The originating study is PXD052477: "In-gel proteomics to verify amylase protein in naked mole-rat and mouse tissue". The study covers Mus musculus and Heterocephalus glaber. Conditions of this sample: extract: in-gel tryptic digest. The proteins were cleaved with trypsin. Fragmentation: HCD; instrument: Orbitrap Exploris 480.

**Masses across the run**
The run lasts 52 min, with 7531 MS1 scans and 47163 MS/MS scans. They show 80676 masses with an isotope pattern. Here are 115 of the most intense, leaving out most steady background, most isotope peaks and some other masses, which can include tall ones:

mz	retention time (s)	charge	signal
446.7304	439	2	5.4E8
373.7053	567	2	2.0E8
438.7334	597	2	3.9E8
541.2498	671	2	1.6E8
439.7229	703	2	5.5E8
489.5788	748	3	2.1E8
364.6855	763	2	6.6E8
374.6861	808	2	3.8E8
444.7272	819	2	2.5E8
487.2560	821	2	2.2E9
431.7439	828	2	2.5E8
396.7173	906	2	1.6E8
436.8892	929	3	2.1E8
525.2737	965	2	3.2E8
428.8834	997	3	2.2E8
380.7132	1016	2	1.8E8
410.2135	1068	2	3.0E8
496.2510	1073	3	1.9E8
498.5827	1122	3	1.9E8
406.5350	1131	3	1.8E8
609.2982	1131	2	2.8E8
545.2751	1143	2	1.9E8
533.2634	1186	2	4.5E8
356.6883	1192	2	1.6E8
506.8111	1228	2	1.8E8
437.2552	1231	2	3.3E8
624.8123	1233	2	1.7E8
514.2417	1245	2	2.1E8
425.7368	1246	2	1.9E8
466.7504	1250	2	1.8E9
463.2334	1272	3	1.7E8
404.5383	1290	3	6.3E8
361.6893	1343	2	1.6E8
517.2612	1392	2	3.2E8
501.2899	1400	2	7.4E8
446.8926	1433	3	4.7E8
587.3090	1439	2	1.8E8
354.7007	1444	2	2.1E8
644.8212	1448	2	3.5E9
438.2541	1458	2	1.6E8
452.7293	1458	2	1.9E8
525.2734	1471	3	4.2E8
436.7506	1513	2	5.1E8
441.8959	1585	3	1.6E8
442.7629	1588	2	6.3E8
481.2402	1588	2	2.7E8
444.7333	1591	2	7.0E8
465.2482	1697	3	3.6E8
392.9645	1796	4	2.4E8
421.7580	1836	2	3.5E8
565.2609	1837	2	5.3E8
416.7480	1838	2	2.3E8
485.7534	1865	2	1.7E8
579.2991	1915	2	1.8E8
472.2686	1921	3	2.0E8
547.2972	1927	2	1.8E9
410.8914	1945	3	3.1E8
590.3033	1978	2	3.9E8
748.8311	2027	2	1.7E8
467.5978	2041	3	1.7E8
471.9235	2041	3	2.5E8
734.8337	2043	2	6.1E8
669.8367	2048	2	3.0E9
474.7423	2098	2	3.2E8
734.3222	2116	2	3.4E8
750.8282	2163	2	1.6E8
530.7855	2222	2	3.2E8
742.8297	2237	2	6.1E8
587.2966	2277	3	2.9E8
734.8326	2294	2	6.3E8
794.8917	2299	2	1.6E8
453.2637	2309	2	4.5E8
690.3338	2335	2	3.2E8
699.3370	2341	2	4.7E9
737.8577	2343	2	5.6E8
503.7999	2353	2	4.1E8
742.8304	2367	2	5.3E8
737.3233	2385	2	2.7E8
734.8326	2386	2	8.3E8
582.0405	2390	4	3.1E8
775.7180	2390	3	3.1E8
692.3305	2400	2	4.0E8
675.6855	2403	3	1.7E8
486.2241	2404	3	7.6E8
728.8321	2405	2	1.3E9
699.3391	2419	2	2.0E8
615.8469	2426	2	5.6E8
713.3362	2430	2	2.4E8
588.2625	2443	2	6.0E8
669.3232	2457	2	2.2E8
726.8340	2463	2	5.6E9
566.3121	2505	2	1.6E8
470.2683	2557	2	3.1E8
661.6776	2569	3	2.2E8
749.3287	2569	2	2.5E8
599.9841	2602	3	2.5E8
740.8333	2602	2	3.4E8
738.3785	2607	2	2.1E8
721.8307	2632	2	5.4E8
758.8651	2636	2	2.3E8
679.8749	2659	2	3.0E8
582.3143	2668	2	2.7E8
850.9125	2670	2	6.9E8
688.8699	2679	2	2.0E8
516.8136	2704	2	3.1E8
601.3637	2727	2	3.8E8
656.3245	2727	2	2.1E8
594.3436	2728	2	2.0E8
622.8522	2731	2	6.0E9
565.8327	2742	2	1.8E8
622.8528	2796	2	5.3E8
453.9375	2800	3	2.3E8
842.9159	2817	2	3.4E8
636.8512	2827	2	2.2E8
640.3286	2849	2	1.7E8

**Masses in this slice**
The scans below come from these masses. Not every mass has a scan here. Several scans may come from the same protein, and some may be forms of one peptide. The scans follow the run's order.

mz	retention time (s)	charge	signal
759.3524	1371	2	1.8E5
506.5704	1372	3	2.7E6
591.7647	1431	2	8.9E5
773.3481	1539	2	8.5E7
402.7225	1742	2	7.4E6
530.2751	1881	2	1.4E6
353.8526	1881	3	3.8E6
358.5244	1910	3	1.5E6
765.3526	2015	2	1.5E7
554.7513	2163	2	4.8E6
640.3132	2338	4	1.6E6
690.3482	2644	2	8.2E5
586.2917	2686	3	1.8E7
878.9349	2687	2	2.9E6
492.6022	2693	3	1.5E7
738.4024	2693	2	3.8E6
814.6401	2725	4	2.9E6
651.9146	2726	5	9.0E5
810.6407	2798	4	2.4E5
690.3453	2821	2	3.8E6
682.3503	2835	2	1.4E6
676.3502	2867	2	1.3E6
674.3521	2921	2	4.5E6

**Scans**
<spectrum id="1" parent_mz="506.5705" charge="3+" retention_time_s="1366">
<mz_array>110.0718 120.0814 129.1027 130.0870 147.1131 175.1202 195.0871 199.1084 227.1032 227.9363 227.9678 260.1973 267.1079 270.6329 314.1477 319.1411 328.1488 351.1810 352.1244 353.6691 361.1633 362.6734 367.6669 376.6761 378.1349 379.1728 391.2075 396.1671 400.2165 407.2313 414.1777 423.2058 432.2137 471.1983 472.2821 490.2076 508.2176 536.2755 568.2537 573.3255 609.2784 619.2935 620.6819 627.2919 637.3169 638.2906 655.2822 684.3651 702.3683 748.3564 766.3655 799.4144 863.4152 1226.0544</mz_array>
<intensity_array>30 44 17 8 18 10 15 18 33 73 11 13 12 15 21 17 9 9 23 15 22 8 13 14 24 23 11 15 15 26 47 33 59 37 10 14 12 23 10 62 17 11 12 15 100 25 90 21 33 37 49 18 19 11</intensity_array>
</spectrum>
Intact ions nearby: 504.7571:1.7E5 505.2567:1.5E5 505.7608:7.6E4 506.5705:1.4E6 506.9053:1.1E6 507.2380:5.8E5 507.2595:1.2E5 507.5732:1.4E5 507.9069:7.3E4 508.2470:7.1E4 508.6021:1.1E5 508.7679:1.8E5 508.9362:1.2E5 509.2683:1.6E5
First choice: FEHGPSPETEM(+15.99)IK - 99%
Protein: Indolethylamine N-methyltransferase (INMT, G5C3J7, Heterocephalus glaber)
Peak labels:
637.3169: y5
655.2822: b6
573.3255: y5-CH4SO
432.2137: y7++
766.3655: y6
414.1777: b3
120.0814: immonium F
748.3564: y6-H2O
471.1983: b4
702.3683: y6-CH4SO
423.2058: y7-H2O++
227.1032: internal-PE
110.0718: immonium H
407.2313: y3
378.1349: internal-TEM(+15.99)
379.1728: internal-HGPS
536.2755: y4
863.4152: y7
199.1084: internal-PE-CO
147.1131: y1
129.1027: y1-H2O
319.1411: b6-H2O++
195.0871: internal-HG
627.2919: a6
400.2165: y7-CH4SO++
396.1671: b3-H2O
376.6761: b7++
367.6669: b7-H2O++
260.1973: y2
267.1079: internal-EH
568.2537: b5
328.1488: b6++
130.0870: y1-NH3

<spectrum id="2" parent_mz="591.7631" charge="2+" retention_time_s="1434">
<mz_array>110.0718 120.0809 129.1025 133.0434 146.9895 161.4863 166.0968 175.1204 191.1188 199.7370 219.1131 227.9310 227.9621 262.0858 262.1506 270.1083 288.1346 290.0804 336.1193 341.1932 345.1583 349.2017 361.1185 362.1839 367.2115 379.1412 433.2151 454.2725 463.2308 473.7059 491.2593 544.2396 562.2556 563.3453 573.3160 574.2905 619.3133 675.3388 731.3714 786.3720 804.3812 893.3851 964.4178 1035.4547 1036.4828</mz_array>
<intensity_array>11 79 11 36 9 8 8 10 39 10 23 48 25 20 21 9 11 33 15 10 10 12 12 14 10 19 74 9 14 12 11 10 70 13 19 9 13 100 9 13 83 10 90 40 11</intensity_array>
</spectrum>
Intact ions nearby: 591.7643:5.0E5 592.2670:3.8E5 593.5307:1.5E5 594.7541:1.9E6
First choice: FAC(+57.02)ELEGNSR - 99%
Protein: a variant or close relative of Indolethylamine N-methyltransferase (INMT, G5C3J7, Heterocephalus glaber)
Peak labels:
675.3388: y6
964.4178: y8
804.3812: y7
120.0809: immonium F
433.2151: y4
562.2556: y5
1035.4547: y9
191.1188: a2
133.0434: immonium C(cam)
290.0804: internal-C(+57.02)E
219.1131: b2
262.1506: y2
262.0858: internal-C(+57.02)E-CO
379.1412: b3
786.3720: y7-H2O
361.1185: internal-AC(+57.02)E
473.7059: y8-H2O++
175.1204: y1
544.2396: y5-H2O

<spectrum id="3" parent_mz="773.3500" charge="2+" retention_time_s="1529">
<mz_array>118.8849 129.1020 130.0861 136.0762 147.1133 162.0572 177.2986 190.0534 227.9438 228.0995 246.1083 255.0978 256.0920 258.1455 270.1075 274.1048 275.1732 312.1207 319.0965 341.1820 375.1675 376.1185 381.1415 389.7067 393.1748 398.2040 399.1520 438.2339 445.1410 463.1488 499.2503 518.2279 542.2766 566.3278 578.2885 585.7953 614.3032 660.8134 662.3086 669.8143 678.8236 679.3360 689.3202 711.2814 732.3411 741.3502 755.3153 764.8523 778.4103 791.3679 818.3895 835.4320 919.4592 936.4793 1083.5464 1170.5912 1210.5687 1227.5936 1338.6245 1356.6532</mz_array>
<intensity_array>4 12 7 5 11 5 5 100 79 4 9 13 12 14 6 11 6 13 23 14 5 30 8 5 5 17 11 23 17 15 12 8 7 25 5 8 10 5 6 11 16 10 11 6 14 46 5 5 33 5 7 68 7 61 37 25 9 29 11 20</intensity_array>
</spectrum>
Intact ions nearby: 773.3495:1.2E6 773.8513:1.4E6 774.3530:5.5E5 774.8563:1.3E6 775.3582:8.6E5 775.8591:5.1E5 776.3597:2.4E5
First choice: (+42.01)-M(+15.99)EGSFTGPDKYQK - 99%
Protein: Indolethylamine N-methyltransferase (INMT, G5C3J7, Heterocephalus glaber)
Peak labels:
190.0534: b1
835.4320: y7
936.4793: y8
741.3502: p-CH4SO++
1083.5464: y9
778.4103: y6
376.1185: b3
1227.5936: y11
566.3278: y4
1170.5912: y10
438.2339: y3
319.0965: b2
1356.6532: y12
398.2040: internal-GPDK
445.1410: b4-H2O
678.8236: y12++
463.1488: b4
258.1455: y2-NH3
341.1820: internal-PDK
255.0978: b2-CH4SO
312.1207: b3-CH4SO
256.0920: internal-EGS-H2O
129.1020: y1-H2O
147.1133: y1
1338.6245: y12-H2O
669.8143: y12-H2O++
399.1520: b4-CH4SO
274.1048: internal-EGS
614.3032: y11++
1210.5687: y11-NH3
585.7953: y10++
542.2766: y9++
130.0861: y1-NH3
919.4592: y8-NH3
270.1075: internal-GPD
275.1732: y2
136.0762: immonium Y
393.1748: internal-GSFT
389.7067: y6++
162.0572: a1

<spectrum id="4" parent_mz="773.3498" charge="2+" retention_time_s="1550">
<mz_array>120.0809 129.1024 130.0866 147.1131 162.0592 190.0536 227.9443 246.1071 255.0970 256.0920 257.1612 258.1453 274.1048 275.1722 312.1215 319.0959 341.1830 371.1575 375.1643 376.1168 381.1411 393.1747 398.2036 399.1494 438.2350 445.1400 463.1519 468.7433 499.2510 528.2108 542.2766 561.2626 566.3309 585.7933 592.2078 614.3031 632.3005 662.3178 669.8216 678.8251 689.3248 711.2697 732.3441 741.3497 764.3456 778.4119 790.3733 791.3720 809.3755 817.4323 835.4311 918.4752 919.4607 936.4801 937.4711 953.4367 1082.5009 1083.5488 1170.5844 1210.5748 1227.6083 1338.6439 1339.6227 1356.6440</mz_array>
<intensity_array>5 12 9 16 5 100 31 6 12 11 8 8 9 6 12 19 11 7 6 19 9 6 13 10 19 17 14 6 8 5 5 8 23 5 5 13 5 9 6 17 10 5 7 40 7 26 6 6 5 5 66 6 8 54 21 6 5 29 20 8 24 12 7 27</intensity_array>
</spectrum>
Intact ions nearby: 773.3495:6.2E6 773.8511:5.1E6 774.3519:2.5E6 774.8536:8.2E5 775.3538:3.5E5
Same precursor as scan 3 and at about the same time. Shared peaks include that scan's y9, y9++, y10, y10++, y11, y11++, y12 and y12++.
First choice: (+42.01)-M(+15.99)EGSFTGPDKYQK - 99%
Protein: Indolethylamine N-methyltransferase (INMT, G5C3J7, Heterocephalus glaber)
Peak labels:
190.0536: b1
835.4311: y7
936.4801: y8
741.3497: p-CH4SO++
1083.5488: y9
1356.6440: y12
778.4119: y6
1227.6083: y11
566.3309: y4
1170.5844: y10
376.1168: b3
438.2350: y3
319.0959: b2
445.1400: b4-H2O
678.8251: y12++
147.1131: y1
463.1519: b4
398.2036: internal-GPDK
614.3031: y11++
129.1024: y1-H2O
312.1215: b3-CH4SO
1338.6439: y12-H2O
255.0970: b2-CH4SO
341.1830: internal-PDK
256.0920: internal-EGS-H2O
399.1494: b4-CH4SO
130.0866: y1-NH3
274.1048: internal-EGS
1210.5748: y11-NH3
919.4607: y8-NH3
258.1453: y2-NH3
257.1612: y2-H2O
371.1575: internal-TGPD
1339.6227: y12-NH3
764.3456: p-H2O++
275.1722: y2
669.8216: y12-H2O++
468.7433: y8++
918.4752: y8-H2O
393.1747: internal-GSFT
120.0809: immonium F
162.0592: a1
585.7933: y10++
542.2766: y9++
632.3005: internal-PDKYQ
592.2078: b5-H2O
711.2697: b6

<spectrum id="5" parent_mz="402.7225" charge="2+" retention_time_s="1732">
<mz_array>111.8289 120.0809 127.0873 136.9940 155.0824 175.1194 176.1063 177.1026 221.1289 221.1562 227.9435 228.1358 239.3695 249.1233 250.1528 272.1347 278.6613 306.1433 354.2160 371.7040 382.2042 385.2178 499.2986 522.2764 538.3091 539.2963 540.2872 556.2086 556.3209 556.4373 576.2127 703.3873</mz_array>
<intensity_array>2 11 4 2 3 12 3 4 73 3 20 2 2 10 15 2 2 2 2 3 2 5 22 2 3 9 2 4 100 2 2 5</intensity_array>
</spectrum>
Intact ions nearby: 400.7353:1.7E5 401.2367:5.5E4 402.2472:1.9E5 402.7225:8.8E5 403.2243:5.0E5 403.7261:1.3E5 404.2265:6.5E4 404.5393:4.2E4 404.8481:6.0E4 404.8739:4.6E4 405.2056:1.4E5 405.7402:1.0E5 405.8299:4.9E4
First choice: TFGPGGLR - 95%
Protein: Indolethylamine N-methyltransferase (INMT, G5C3J7, Heterocephalus glaber)
Peak labels:
556.3209: y6
221.1289: a2
499.2986: y5
250.1528: y5++
175.1194: y1
120.0809: immonium F
249.1233: b2
539.2963: y6-NH3
703.3873: y7
385.2178: y4-NH3
127.0873: internal-GP-CO
155.0824: internal-GP
306.1433: b3
278.6613: y6++
228.1358: internal-GGL

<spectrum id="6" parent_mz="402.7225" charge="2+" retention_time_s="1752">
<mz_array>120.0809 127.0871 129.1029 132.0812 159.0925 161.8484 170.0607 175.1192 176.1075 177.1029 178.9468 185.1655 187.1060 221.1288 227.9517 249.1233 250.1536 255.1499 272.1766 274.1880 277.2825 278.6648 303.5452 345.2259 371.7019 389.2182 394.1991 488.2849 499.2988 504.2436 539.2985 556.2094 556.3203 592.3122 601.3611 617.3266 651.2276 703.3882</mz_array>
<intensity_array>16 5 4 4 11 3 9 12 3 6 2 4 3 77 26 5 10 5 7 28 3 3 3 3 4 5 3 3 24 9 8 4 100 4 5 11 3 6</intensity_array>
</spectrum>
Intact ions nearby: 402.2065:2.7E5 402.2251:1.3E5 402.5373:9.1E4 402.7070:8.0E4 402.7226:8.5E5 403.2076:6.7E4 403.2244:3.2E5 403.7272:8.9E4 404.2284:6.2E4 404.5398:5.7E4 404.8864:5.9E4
The same precursor as scan 5 and at about the same time. Shared peaks include that scan's b2, y1, y5, y5++, y6, y6++ and y7.
First choice: TFGPGGLR - 95%
Protein: Indolethylamine N-methyltransferase (INMT, G5C3J7, Heterocephalus glaber)
Peak labels:
556.3203: y6
221.1288: a2
499.2988: y5
120.0809: immonium F
175.1192: y1
250.1536: y5++
539.2985: y6-NH3
703.3882: y7
249.1233: b2
278.6648: y6++
345.2259: y3

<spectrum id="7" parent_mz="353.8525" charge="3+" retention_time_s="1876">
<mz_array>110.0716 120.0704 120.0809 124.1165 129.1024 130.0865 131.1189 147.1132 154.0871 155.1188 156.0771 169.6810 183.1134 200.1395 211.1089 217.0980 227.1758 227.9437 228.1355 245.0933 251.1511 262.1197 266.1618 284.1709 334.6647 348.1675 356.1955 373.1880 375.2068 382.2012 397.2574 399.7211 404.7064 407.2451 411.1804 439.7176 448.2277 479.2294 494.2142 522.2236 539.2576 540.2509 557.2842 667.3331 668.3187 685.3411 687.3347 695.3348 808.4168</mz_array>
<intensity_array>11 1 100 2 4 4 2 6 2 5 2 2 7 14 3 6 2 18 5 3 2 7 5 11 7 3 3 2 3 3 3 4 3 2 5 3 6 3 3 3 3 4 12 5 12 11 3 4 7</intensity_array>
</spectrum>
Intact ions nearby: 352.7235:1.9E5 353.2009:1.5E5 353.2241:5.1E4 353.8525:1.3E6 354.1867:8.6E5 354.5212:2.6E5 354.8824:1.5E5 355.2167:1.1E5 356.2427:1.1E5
First choice: FNLQC(+57.02)LHK - 99%
Protein: Indolethylamine N-methyltransferase (INMT, G5C3J7, Heterocephalus glaber)
Peak labels:
120.0809: immonium F
200.1395: internal-NL-CO
668.3187: y5-NH3
557.2842: y4
284.1709: y2
685.3411: y5
110.0716: immonium H
262.1197: b2
334.6647: y5-NH3++
147.1132: y1
448.2277: y7-NH3++
228.1355: internal-NL
266.1618: y2-H2O
411.1804: internal-C(+57.02)LH
130.0865: y1-NH3
399.7211: y6++
129.1024: y1-H2O
540.2509: y4-NH3
397.2574: y3
375.2068: b3
356.1955: internal-NLQ
245.0933: b2-NH3
251.1511: internal-LH

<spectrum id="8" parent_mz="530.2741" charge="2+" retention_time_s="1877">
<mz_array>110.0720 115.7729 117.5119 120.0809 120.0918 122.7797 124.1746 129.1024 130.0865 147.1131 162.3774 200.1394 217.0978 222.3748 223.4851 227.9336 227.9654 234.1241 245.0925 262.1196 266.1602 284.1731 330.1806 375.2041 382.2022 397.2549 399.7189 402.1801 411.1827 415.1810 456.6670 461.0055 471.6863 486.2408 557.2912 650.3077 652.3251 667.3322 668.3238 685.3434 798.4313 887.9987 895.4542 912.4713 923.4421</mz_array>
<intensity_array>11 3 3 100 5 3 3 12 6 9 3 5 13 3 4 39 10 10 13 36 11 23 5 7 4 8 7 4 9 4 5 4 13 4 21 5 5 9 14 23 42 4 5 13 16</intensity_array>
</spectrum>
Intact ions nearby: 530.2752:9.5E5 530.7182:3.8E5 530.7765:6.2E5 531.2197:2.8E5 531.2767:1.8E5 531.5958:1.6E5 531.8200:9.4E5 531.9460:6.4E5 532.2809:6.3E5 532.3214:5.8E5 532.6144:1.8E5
The same neutral mass as scan 7, at another charge and at about the same time. Recurring here: scan 7's b2, b3, y1, y2, y3, y4, y5 and y6++.
First choice: FNLQC(+57.02)LHK - 99%
Protein: Indolethylamine N-methyltransferase (INMT, G5C3J7, Heterocephalus glaber)
Peak labels:
120.0809: immonium F
798.4313: y6
262.1196: b2
284.1731: y2
685.3434: y5
557.2912: y4
668.3238: y5-NH3
245.0925: b2-NH3
912.4713: y7
129.1024: y1-H2O
110.0720: immonium H
266.1602: y2-H2O
234.1241: a2
147.1131: y1
411.1827: internal-C(+57.02)LH
397.2549: y3
399.7189: y6++
375.2041: b3
130.0865: y1-NH3
895.4542: y7-NH3
486.2408: b4-NH3
402.1801: internal-LQC(+57.02)

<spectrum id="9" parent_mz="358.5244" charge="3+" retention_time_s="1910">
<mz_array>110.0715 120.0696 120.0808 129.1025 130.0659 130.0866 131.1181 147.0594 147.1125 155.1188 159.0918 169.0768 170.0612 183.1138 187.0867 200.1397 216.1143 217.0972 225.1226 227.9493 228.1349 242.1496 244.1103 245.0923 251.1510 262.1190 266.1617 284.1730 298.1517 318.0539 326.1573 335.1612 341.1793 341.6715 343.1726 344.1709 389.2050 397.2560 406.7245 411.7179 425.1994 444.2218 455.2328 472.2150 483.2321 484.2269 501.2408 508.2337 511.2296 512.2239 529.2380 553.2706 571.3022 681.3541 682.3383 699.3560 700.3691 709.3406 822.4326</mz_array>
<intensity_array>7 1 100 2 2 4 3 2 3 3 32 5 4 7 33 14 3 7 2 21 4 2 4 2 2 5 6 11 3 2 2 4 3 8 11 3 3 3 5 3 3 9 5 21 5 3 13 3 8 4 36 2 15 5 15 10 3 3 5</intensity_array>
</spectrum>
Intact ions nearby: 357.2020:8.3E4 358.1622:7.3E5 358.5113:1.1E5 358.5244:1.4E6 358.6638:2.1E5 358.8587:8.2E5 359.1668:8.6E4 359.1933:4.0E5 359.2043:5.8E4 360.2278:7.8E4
Compared with scan 7, the neutral mass is about 14.02 Da heavier. Shared peaks include that scan's b2, y1, y2 and y3. Moved by the same mass, divided by the ion's charge: scan 7's y4 to 571.3022, y5 to 699.3560, y6++ to 406.7245.
First choice: FNLQC(+71.04)LHK - 90%
Protein: Indolethylamine N-methyltransferase (INMT, G5C3J7, Heterocephalus glaber)
Peak labels:
120.0808: immonium F
571.3022: y4
682.3383: y5-NH3
284.1730: y2
699.3560: y5
341.6715: y5-NH3++
110.0715: immonium H
266.1617: y2-H2O
406.7245: y6++
262.1190: b2
455.2328: y7-NH3++
244.1103: b2-H2O
130.0866: y1-NH3
397.2560: y3
147.1125: y1
425.1994: internal-C(+71.04)LH
245.0923: b2-NH3
129.1025: y1-H2O

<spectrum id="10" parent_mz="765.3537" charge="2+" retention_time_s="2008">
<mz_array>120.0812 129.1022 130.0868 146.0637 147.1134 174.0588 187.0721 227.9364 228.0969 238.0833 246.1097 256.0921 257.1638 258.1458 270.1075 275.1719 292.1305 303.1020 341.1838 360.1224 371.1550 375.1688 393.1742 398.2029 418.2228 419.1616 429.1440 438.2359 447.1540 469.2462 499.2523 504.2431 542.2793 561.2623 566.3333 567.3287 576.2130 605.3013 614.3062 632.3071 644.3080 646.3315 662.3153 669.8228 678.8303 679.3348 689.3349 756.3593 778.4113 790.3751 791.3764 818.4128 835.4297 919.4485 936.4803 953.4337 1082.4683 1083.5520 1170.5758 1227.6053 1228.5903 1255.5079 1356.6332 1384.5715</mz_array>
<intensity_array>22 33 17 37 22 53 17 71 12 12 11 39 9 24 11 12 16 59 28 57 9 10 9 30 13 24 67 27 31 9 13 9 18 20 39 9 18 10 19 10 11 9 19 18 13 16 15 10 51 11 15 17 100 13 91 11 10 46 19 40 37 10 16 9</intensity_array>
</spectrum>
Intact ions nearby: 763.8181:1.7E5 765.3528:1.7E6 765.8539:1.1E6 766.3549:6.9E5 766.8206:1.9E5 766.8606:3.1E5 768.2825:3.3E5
Against scan 4, this peptide measures about 15.99 Da lighter. Shared peaks include scan 4's y8, y9, y9++, y10, y11, y11++, y12 and y12++. Moved by the same mass: scan 4's b1 to 174.0588, b2 to 303.1020, b3 to 360.1224, b4 to 447.1540.
First choice: (+42.01)-MEGSFTGPDKYQK - 99%
Protein: Indolethylamine N-methyltransferase (INMT, G5C3J7, Heterocephalus glaber)
Peak labels:
835.4297: y7
936.4803: y8
429.1440: b4-H2O
303.1020: b2
360.1224: b3
174.0588: b1
778.4113: y6
1083.5520: y9
1227.6053: y11
566.3333: y4
146.0637: a1
129.1022: y1-H2O
447.1540: b4
398.2029: internal-GPDK
341.1838: internal-PDK
438.2359: y3
419.1616: a4
258.1458: y2-NH3
120.0812: immonium F
147.1134: y1
614.3062: y11++
1170.5758: y10
542.2793: y9++
669.8228: y12-H2O++
576.2130: b5-H2O
187.0721: internal-EG
818.4128: y7-NH3
130.0868: y1-NH3
292.1305: internal-YQ
1356.6332: y12
679.3348: y12++ isotope
418.2228: y7++
678.8303: y12++
919.4485: y8-NH3
275.1719: y2
270.1075: internal-GPD
605.3013: y11-H2O++
632.3071: internal-PDKYQ
371.1550: internal-TGPD
257.1638: y2-H2O
504.2431: internal-PDKY

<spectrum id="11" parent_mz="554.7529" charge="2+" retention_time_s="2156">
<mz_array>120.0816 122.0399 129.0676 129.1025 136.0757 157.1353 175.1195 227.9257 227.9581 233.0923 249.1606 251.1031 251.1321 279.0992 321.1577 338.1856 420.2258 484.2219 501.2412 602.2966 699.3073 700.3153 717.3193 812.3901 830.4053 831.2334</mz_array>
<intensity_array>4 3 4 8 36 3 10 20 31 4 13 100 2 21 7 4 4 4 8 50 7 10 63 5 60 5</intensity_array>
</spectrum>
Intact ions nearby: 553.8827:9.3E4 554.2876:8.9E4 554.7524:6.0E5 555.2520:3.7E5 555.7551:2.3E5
First choice: DYLDTYYR - 99%
Protein: Indolethylamine N-methyltransferase (INMT, G5C3J7, Heterocephalus glaber)
Peak labels:
251.1031: a2
717.3193: y5
830.4053: y6
602.2966: y4
136.0757: immonium Y
279.0992: b2
175.1195: y1
501.2412: y3
321.1577: y2-NH3
699.3073: y5-H2O
812.3901: y6-H2O
338.1856: y2
484.2219: y3-NH3

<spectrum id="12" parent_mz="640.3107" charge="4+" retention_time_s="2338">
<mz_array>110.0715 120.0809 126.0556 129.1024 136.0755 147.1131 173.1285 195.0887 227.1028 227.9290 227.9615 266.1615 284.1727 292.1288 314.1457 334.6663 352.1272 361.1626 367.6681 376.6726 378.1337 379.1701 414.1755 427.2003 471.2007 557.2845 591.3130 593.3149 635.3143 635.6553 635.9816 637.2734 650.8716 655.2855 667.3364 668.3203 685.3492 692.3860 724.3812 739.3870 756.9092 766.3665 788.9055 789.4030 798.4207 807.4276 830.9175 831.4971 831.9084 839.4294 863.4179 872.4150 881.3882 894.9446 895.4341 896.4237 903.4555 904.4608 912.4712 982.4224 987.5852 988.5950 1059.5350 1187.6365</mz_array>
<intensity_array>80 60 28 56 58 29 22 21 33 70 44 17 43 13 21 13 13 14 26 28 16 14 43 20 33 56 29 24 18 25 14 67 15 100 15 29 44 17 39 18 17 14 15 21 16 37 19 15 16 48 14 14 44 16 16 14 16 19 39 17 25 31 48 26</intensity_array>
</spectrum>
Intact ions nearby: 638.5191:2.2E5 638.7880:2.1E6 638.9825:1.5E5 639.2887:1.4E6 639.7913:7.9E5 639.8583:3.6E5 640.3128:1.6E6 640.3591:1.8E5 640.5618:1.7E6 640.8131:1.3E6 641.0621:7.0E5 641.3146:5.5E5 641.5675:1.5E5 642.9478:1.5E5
Relative to scan 1, the neutral mass is about 1040.52 Da heavier. Recurring here: scan 1's b3, b4, b6, b7++ and y1.
First choice: FEHGPSPETEM(+15.99)IKFNLQC(+57.02)LHK - 99%
Protein: Indolethylamine N-methyltransferase (INMT, G5C3J7, Heterocephalus glaber)
Peak labels:
655.2855: b6
110.0715: immonium H
637.2734: b6-H2O
120.0809: immonium F
557.2845: y4
129.1024: y1-H2O
839.4294: y13++
1059.5350: y8
881.3882: b8
685.3492: y5
284.1727: y2
414.1755: b3
724.3812: y11++
912.4712: y7
807.4276: y13-CH4SO++
227.1028: internal-PE
471.2007: b4
668.3203: y5-NH3
147.1131: y1
376.6726: b7++
367.6681: b7-H2O++
1187.6365: y9
789.4030: y12++ isotope
195.0887: internal-HG
830.9175: y13-NH3++
635.3143: y15+++
266.1615: y2-H2O
982.4224: b9
756.9092: y12-CH4SO++
692.3860: y11-CH4SO++
894.9446: y14-H2O++
798.4207: y6
378.1337: internal-TEM(+15.99)
895.4341: y7-NH3
788.9055: y12++
650.8716: y10++
379.1701: internal-HGPS
334.6663: y5-NH3++

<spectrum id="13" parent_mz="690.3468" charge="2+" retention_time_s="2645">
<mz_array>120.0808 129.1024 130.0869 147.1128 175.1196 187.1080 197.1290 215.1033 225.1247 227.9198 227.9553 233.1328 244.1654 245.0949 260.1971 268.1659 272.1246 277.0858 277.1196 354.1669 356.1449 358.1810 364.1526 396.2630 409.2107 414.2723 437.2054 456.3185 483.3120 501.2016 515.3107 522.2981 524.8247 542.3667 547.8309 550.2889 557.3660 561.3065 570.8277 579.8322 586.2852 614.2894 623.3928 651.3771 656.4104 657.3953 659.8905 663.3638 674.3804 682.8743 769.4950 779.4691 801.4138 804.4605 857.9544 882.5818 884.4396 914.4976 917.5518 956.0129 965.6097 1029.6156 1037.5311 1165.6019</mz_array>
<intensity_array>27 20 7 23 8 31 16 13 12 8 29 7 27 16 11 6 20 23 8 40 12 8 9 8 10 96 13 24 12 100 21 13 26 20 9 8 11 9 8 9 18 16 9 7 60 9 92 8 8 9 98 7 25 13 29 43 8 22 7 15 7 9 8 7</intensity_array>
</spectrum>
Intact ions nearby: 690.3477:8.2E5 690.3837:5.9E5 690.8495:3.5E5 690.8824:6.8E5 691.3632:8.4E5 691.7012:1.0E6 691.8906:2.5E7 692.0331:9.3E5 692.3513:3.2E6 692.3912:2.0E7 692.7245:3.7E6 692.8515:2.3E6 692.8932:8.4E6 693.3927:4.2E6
First choice: DVGAFDW(+31.99)TPVLK - 40%
Protein: Indolethylamine N-methyltransferase (INMT, G5C3J7, Heterocephalus glaber), if the peptide is right
Peak labels:
187.1080: a2
120.0808: immonium F
456.3185: y4
147.1128: y1
272.1246: b3
129.1024: y1-H2O
215.1033: b2
260.1971: y2
557.3660: y5
1037.5311: y8
130.0869: y1-NH3

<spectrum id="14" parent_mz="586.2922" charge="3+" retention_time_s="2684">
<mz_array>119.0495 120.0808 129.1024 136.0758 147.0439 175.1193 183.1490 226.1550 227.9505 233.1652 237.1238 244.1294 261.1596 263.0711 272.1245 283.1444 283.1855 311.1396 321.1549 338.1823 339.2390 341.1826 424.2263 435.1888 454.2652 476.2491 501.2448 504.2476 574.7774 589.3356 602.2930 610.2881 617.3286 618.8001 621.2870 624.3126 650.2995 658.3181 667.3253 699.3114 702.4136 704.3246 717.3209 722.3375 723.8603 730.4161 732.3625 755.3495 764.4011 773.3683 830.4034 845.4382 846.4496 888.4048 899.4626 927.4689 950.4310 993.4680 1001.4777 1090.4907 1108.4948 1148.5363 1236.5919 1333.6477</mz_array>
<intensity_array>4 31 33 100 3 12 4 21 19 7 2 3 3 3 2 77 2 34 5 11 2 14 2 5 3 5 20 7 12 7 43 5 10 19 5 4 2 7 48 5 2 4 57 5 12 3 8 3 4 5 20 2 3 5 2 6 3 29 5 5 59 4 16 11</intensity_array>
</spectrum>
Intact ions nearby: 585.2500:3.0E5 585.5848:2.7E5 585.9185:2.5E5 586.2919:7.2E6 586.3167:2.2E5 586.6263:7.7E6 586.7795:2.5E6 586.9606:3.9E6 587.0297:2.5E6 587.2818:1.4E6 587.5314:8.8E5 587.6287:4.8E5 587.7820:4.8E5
Relative to scan 11, the neutral mass is about 648.36 Da heavier. Recurring here: scan 11's y1, y2, y3, y4, y5 and y6. Shifted by that mass: that scan's b2 to 927.4689 (b7 here).
First choice: YFLPKDYLDTYYR - 99%
Protein: Indolethylamine N-methyltransferase (INMT, G5C3J7, Heterocephalus glaber)
Peak labels:
136.0758: immonium Y
283.1444: a2
1108.4948: y8
717.3209: y5
667.3253: y10++
602.2930: y4
311.1396: b2
120.0808: immonium F
993.4680: y7
226.1550: internal-PK
830.4034: y6
501.2448: y3
618.8001: y9++
1236.5919: y9
341.1826: internal-PKD
175.1193: y1
723.8603: y11++
1333.6477: y10
338.1823: y2
617.3286: internal-PKDYL
233.1652: internal-FL-CO
504.2476: internal-PKDY
658.3181: y10-H2O++
927.4689: b7
699.3114: y5-H2O
610.2881: y9-NH3++
321.1549: y2-NH3
1090.4907: y8-H2O
764.4011: b6
454.2652: internal-LPKD
244.1294: internal-KD
261.1596: internal-FL
899.4626: a7
424.2263: b3
339.2390: internal-LPK

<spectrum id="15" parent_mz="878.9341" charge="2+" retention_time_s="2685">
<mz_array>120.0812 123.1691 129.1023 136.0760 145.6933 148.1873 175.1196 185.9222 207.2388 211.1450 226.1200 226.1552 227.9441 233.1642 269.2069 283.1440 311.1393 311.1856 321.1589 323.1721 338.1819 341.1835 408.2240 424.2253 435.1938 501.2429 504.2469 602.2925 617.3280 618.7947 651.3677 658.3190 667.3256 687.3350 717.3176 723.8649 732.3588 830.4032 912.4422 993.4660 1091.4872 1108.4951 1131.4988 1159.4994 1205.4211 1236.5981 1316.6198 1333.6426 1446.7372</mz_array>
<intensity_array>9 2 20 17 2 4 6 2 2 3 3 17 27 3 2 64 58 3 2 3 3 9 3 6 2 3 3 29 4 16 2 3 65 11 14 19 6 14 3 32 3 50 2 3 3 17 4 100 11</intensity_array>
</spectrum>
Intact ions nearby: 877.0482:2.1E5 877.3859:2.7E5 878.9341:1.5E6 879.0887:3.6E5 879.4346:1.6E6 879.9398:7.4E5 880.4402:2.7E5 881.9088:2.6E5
Same neutral mass as scan 14, at another charge and at about the same time. The peaks in common include scan 14's y6, y7, y8, y9, y9++, y10, y10++ and y11++.
First choice: YFLPKDYLDTYYR - 99%
Protein: Indolethylamine N-methyltransferase (INMT, G5C3J7, Heterocephalus glaber)
Peak labels:
1333.6426: y10
667.3256: y10++
283.1440: a2
311.1393: b2
1108.4951: y8
993.4660: y7
602.2925: y4
723.8649: y11++
226.1552: internal-PK
136.0760: immonium Y
1236.5981: y9
618.7947: y9++
717.3176: y5
830.4032: y6
1446.7372: y11
120.0812: immonium F
341.1835: internal-PKD
732.3588: internal-PKDYLD
175.1196: y1
424.2253: b3
1316.6198: y10-NH3
617.3280: internal-PKDYL
211.1450: internal-LP
338.1819: y2
501.2429: y3
658.3190: y10-H2O++
504.2469: internal-PKDY
321.1589: y2-NH3

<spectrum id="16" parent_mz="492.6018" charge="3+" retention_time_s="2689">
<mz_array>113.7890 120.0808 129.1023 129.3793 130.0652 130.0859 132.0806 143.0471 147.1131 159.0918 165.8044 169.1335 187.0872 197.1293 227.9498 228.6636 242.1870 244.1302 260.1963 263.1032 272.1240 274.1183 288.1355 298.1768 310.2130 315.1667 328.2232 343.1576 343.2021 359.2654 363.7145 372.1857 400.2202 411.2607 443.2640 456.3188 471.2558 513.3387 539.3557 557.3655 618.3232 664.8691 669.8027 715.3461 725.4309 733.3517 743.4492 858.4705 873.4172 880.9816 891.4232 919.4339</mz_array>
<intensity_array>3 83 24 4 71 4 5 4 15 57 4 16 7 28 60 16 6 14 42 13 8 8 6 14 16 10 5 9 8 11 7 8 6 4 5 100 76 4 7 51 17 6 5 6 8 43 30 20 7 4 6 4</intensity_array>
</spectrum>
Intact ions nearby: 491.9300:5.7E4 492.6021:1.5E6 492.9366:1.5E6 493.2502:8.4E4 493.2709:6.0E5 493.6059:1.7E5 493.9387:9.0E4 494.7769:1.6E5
First choice: KDVGAFDWTPVLK - 99%
Protein: Indolethylamine N-methyltransferase (INMT, G5C3J7, Heterocephalus glaber)
Peak labels:
456.3188: y4
120.0808: immonium F
471.2558: b5
159.0918: immonium W
557.3655: y5
733.3517: b7
260.1963: y2
743.4492: y6
197.1293: internal-PV
129.1023: y1-H2O
858.4705: y7
618.3232: b6
310.2130: internal-PVL
228.6636: y4++
169.1335: internal-PV-CO
147.1131: y1
298.1768: internal-TPV
244.1302: b2
263.1032: internal-FD
359.2654: y3
343.2021: b3
725.4309: y6-H2O
272.1240: internal-DVG
539.3557: y5-H2O
363.7145: y6-NH3++
400.2202: b4
288.1355: internal-WT
242.1870: y2-H2O
715.3461: b7-H2O
443.2640: a5
919.4339: b8
130.0859: y1-NH3
411.2607: internal-TPVL

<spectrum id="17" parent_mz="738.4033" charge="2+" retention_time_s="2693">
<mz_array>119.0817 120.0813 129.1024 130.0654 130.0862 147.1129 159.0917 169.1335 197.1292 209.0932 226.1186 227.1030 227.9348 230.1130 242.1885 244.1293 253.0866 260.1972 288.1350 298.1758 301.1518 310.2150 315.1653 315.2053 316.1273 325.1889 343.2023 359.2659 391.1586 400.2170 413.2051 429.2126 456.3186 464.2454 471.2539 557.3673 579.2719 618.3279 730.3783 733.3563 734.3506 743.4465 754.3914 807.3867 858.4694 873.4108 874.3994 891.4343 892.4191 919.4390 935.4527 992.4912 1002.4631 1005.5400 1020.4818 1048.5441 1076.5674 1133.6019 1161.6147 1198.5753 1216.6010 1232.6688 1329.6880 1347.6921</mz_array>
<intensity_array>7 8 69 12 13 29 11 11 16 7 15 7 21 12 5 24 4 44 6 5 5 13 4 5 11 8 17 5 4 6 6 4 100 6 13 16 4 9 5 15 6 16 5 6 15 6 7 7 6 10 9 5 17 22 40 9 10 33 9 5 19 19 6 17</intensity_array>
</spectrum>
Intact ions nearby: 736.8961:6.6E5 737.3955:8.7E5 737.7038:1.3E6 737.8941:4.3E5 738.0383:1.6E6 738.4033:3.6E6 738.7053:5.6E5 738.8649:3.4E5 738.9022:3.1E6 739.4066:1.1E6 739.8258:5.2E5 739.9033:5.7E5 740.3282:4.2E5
Same neutral mass as scan 16, in a different charge state and at about the same time. The peaks in common include that scan's b8, y1, y2, y3, y4, y5, y6 and y7.
First choice: KDVGAFDWTPVLK - 99%
Protein: Indolethylamine N-methyltransferase (INMT, G5C3J7, Heterocephalus glaber)
Peak labels:
456.3186: y4
129.1024: y1-H2O
260.1972: y2
1020.4818: b9
1133.6019: y10
147.1129: y1
244.1293: b2
1005.5400: y8
1232.6688: y11
1216.6010: b11
1347.6921: y12
1002.4631: b9-H2O
343.2023: b3
197.1292: internal-PV
557.3673: y5
743.4465: y6
226.1186: b2-H2O
858.4694: y7
733.3563: b7
471.2539: b5
130.0862: y1-NH3
310.2150: internal-PVL
159.0917: immonium W
169.1335: internal-PV-CO
919.4390: b8
1076.5674: y9
618.3279: b6
325.1889: b3-H2O
120.0813: immonium F
891.4343: a8
227.1030: b2-NH3
1329.6880: b12
288.1350: internal-WT
400.2170: b4
301.1518: b6-NH3++
359.2659: y3
315.2053: a3
992.4912: a9
298.1758: internal-TPV
242.1885: y2-H2O
391.1586: internal-GAFD

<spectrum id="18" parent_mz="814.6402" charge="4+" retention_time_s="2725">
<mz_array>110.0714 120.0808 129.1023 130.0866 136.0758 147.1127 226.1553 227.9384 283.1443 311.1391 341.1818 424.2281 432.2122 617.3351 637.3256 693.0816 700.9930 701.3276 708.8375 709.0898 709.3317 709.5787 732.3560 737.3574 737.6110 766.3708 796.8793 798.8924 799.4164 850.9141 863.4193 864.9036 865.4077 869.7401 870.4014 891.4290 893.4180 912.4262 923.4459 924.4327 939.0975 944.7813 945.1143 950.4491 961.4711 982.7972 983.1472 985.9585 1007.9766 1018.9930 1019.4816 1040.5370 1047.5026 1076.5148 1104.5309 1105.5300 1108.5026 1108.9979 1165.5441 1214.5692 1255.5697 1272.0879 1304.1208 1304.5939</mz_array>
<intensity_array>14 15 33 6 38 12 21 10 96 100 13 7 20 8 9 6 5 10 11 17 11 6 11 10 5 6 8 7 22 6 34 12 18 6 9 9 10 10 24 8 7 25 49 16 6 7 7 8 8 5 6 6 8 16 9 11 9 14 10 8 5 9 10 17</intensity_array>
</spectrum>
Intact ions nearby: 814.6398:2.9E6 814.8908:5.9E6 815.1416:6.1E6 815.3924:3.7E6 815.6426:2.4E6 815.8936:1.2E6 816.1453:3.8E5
Against scan 1, this peptide measures about 1737.84 Da heavier. Shared peaks include scan 1's y1, y5, y6, y7 and y7++.
First choice: YFLPKDYLDTYYRFEHGPSPETEM(+15.99)IK - 99%
Protein: Indolethylamine N-methyltransferase (INMT, G5C3J7, Heterocephalus glaber)
Peak labels:
311.1391: b2
283.1443: a2
945.1143: y23+++ isotope
136.0758: immonium Y
863.4193: y7
129.1023: y1-H2O
944.7813: y23+++
799.4164: y7-CH4SO
226.1553: internal-PK
432.2122: y7++
709.0898: y23++++ isotope
950.4491: y8
1076.5148: b16++
120.0808: immonium F
110.0714: immonium H
1108.9979: y18++ isotope
341.1818: internal-PKD
147.1127: y1
1105.5300: y10 isotope
732.3560: internal-PKDYLD
708.8375: y23++++
912.4262: y22+++
701.3276: y17+++ isotope
1108.5026: y18++
1104.5309: y10
637.3256: y5
1047.5026: y9
1007.9766: b15++
424.2281: b3
766.3708: y6
1040.5370: b8
869.7401: y21+++
130.0866: y1-NH3
700.9930: y17+++

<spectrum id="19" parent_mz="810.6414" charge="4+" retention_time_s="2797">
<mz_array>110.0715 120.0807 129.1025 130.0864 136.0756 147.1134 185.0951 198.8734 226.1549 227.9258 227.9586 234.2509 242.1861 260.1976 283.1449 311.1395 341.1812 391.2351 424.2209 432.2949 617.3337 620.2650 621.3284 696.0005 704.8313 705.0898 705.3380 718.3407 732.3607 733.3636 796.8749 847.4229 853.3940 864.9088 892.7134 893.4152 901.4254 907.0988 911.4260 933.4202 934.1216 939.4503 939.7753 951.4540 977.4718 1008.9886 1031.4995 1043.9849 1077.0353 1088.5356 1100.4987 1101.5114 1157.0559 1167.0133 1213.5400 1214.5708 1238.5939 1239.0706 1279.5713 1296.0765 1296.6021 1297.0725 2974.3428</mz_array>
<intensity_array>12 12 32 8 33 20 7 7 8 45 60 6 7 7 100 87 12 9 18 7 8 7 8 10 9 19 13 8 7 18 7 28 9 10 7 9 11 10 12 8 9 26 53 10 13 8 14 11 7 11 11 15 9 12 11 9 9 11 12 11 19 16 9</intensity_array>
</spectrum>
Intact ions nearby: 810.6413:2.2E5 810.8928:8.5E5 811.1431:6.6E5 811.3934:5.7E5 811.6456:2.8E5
Compared with scan 18, this peptide measures about 16.00 Da lighter. Shared peaks include that scan's b2, b3 and y1. Shifted by that mass, divided by the ion's charge: that scan's y5 to 621.3284, y7 to 847.4229, y9 to 1031.4995, y10 to 1088.5356, y18++ to 1100.4987.
First choice: YFLPKDYLDTYYRFEHGPSPETEMIK - 99%
Protein: Indolethylamine N-methyltransferase (INMT, G5C3J7, Heterocephalus glaber)
Peak labels:
283.1449: a2
311.1395: b2
136.0756: immonium Y
129.1025: y1-H2O
847.4229: y7
939.4503: y23+++
147.1134: y1
424.2209: b3
1031.4995: y9
110.0715: immonium H
341.1812: internal-PKD
120.0807: immonium F
1296.0765: y21++
1100.4987: y18++
1088.5356: y10
907.0988: y22+++
1157.0559: y19++
1238.5939: y20++
391.2351: y3
621.3284: y5
130.0864: y1-NH3
226.1549: internal-PK
617.3337: internal-PKDYL
732.3607: y6-H2O
242.1861: y2-H2O
260.1976: y2

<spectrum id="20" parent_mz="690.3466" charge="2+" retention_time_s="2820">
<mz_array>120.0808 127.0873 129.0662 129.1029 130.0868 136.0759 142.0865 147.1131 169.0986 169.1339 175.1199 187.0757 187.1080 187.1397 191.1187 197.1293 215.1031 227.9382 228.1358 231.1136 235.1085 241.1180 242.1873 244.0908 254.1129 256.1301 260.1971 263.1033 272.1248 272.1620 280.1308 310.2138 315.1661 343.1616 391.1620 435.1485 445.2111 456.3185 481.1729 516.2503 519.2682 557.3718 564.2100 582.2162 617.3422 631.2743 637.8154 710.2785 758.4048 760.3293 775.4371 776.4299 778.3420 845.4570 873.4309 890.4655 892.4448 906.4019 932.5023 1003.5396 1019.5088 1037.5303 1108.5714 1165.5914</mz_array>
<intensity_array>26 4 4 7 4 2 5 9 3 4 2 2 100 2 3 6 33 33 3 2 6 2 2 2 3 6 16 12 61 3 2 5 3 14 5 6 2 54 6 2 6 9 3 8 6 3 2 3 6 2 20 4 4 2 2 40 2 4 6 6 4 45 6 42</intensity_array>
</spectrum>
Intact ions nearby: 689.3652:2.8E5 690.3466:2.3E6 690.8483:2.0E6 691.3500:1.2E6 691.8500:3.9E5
Relative to scan 16, this peptide measures about 96.10 Da lighter. Recurring here: scan 16's y1, y2, y4 and y5.
First choice: DVGAFDW(+31.99)TPVLK - 90%
Protein: Indolethylamine N-methyltransferase (INMT, G5C3J7, Heterocephalus glaber)
Peak labels:
187.1080: a2
272.1248: b3
456.3185: y4
1037.5303: y8
1165.5914: y10
890.4655: y7
215.1031: b2
120.0808: immonium F
775.4371: y6
260.1971: y2
343.1616: b4
263.1033: internal-FD
557.3718: y5
147.1131: y1
582.2162: internal-FDW(+31.99)T
129.1029: y1-H2O
235.1085: internal-FD-CO
481.1729: internal-FDW(+31.99)
519.2682: y8++
197.1293: internal-PV
758.4048: y6-NH3
435.1485: internal-DW(+31.99)T
1108.5714: y9
310.2138: internal-PVL
391.1620: internal-GAFD
130.0868: y1-NH3
169.1339: internal-PV-CO
129.0662: internal-GA
315.1661: a4
254.1129: b3-H2O
228.1358: internal-VGA
242.1873: y2-H2O
516.2503: internal-W(+31.99)TPV
873.4309: y7-NH3

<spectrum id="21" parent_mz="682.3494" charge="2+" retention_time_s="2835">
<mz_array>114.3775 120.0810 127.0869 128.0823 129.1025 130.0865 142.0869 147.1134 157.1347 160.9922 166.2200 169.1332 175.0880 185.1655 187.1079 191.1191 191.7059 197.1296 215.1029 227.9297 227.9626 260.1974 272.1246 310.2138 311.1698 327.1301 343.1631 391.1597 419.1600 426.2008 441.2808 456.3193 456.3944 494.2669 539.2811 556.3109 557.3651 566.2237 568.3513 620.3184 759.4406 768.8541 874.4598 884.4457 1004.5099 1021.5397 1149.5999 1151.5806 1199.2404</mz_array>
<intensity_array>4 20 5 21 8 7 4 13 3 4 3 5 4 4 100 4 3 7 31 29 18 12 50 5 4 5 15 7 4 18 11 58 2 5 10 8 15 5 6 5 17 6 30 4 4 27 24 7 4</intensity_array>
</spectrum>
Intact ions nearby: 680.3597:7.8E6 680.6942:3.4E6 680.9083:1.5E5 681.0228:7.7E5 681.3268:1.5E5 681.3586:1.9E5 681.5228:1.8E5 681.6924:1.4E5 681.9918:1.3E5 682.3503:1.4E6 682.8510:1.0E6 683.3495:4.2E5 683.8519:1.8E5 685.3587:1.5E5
Compared with scan 20, this peptide measures about 15.99 Da lighter. Shared peaks include that scan's b2, b3, b4, y1, y2, y4 and y5. Shifted by that mass: scan 20's y6 to 759.4406, y7 to 874.4598, y8 to 1021.5397, y10 to 1149.5999.
First choice: DVGAFDW(+15.99)TPVLK - 90%
Protein: Indolethylamine N-methyltransferase (INMT, G5C3J7, Heterocephalus glaber)
Peak labels:
187.1079: a2
456.3193: y4
272.1246: b3
215.1029: b2
874.4598: y7
1021.5397: y8
1149.5999: y10
120.0810: immonium F
759.4406: y6
343.1631: b4
557.3651: y5
147.1134: y1
260.1974: y2
129.1025: y1-H2O
130.0865: y1-NH3
197.1296: internal-PV
391.1597: internal-GAFD
169.1332: internal-PV-CO
310.2138: internal-PVL
566.2237: internal-FDW(+15.99)T
1004.5099: y8-NH3
419.1600: internal-DW(+15.99)T

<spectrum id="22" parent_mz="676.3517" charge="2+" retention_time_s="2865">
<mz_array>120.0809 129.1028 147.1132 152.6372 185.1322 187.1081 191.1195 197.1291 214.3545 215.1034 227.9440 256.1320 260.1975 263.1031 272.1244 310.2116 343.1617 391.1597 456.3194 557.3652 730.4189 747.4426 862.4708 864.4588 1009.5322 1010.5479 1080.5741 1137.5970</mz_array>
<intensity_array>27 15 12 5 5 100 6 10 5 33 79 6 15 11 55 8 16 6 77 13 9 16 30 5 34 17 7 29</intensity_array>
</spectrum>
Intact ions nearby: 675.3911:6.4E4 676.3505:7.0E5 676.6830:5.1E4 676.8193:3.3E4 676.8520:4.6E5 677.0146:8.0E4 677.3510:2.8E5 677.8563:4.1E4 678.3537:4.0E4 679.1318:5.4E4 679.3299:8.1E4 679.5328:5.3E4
Against scan 21, the neutral mass is about 12.00 Da lighter. Recurring here: scan 21's b2, b3, b4, y1, y2, y4 and y5. Shifted by that mass: scan 21's y6 to 747.4426, y7 to 862.4708, y8 to 1009.5322, y10 to 1137.5970.
First choice: DVGAFDW(+3.99)TPVLK - 90%
Protein: Indolethylamine N-methyltransferase (INMT, G5C3J7, Heterocephalus glaber)
Peak labels:
187.1081: a2
456.3194: y4
272.1244: b3
1009.5322: y8
215.1034: b2
862.4708: y7
1137.5970: y10
120.0809: immonium F
747.4426: y6
343.1617: b4
260.1975: y2
129.1028: y1-H2O
557.3652: y5
147.1132: y1
263.1031: internal-FD
197.1291: internal-PV
730.4189: y6-NH3
310.2116: internal-PVL
1080.5741: y9
391.1597: internal-GAFD

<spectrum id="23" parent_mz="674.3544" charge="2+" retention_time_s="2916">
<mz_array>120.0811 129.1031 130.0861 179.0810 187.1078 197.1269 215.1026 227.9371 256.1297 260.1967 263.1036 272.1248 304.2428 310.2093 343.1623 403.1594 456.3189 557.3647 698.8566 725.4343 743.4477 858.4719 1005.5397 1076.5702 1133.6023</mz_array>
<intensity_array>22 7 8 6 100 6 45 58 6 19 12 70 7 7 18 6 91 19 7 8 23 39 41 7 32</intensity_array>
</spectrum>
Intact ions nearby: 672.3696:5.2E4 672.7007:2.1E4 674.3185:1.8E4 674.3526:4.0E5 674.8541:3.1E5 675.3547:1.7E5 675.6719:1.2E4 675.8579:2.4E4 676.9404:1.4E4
Against scan 22, this peptide measures about 3.99 Da lighter. Shared peaks include that scan's b2, b3, b4, y2, y4 and y5. Moved by the same mass: that scan's y6 to 743.4477, y7 to 858.4719, y8 to 1005.5397, y9 to 1076.5702, y10 to 1133.6023.
First choice: DVGAFDWTPVLK - 99%
Protein: Indolethylamine N-methyltransferase (INMT, G5C3J7, Heterocephalus glaber)
Peak labels:
187.1078: a2
456.3189: y4
272.1248: b3
215.1026: b2
1005.5397: y8
858.4719: y7
1133.6023: y10
743.4477: y6
120.0811: immonium F
557.3647: y5
260.1967: y2
343.1623: b4
263.1036: internal-FD
130.0861: y1-NH3
725.4343: y6-H2O
129.1031: y1-H2O
1076.5702: y9
403.1594: internal-DWT
197.1269: internal-PV

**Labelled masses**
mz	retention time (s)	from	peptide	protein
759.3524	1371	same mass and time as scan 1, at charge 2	FEHGPSPETEM(+15.99)IK	INMT
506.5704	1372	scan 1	FEHGPSPETEM(+15.99)IK	INMT
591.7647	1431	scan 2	FAC(+57.02)ELEGNSR	a variant or close relative of INMT
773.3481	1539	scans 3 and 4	(+42.01)-M(+15.99)EGSFTGPDKYQK	INMT
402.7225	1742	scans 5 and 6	TFGPGGLR	INMT
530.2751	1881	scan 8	FNLQC(+57.02)LHK	INMT
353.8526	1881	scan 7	FNLQC(+57.02)LHK	INMT
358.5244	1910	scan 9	FNLQC(+71.04)LHK	INMT
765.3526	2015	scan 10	(+42.01)-MEGSFTGPDKYQK	INMT
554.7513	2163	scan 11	DYLDTYYR	INMT
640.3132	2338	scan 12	FEHGPSPETEM(+15.99)IKFNLQC(+57.02)LHK	INMT
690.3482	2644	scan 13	DVGAFDW(+31.99)TPVLK (only a guess)	INMT, if the peptide is right
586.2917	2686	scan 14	YFLPKDYLDTYYR	INMT
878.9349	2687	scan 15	YFLPKDYLDTYYR	INMT
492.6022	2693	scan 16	KDVGAFDWTPVLK	INMT
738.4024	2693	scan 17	KDVGAFDWTPVLK	INMT
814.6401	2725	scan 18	YFLPKDYLDTYYRFEHGPSPETEM(+15.99)IK	INMT
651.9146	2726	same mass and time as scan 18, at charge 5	YFLPKDYLDTYYRFEHGPSPETEM(+15.99)IK	INMT
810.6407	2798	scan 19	YFLPKDYLDTYYRFEHGPSPETEMIK	INMT
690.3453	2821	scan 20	DVGAFDW(+31.99)TPVLK	INMT
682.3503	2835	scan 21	DVGAFDW(+15.99)TPVLK	INMT
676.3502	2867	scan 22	DVGAFDW(+3.99)TPVLK	INMT
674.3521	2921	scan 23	DVGAFDWTPVLK	INMT

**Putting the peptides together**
- Scans 1, 2, 3, 4, 5, 6, 7, 8, 9, 10, 11, 12, 14, 15, 16, 17, 18, 19, 20, 21, 22 and 23: 11 peptides of Indolethylamine N-methyltransferase (INMT, G5C3J7, Heterocephalus glaber) or of its close relatives. Scan 13 may belong here too.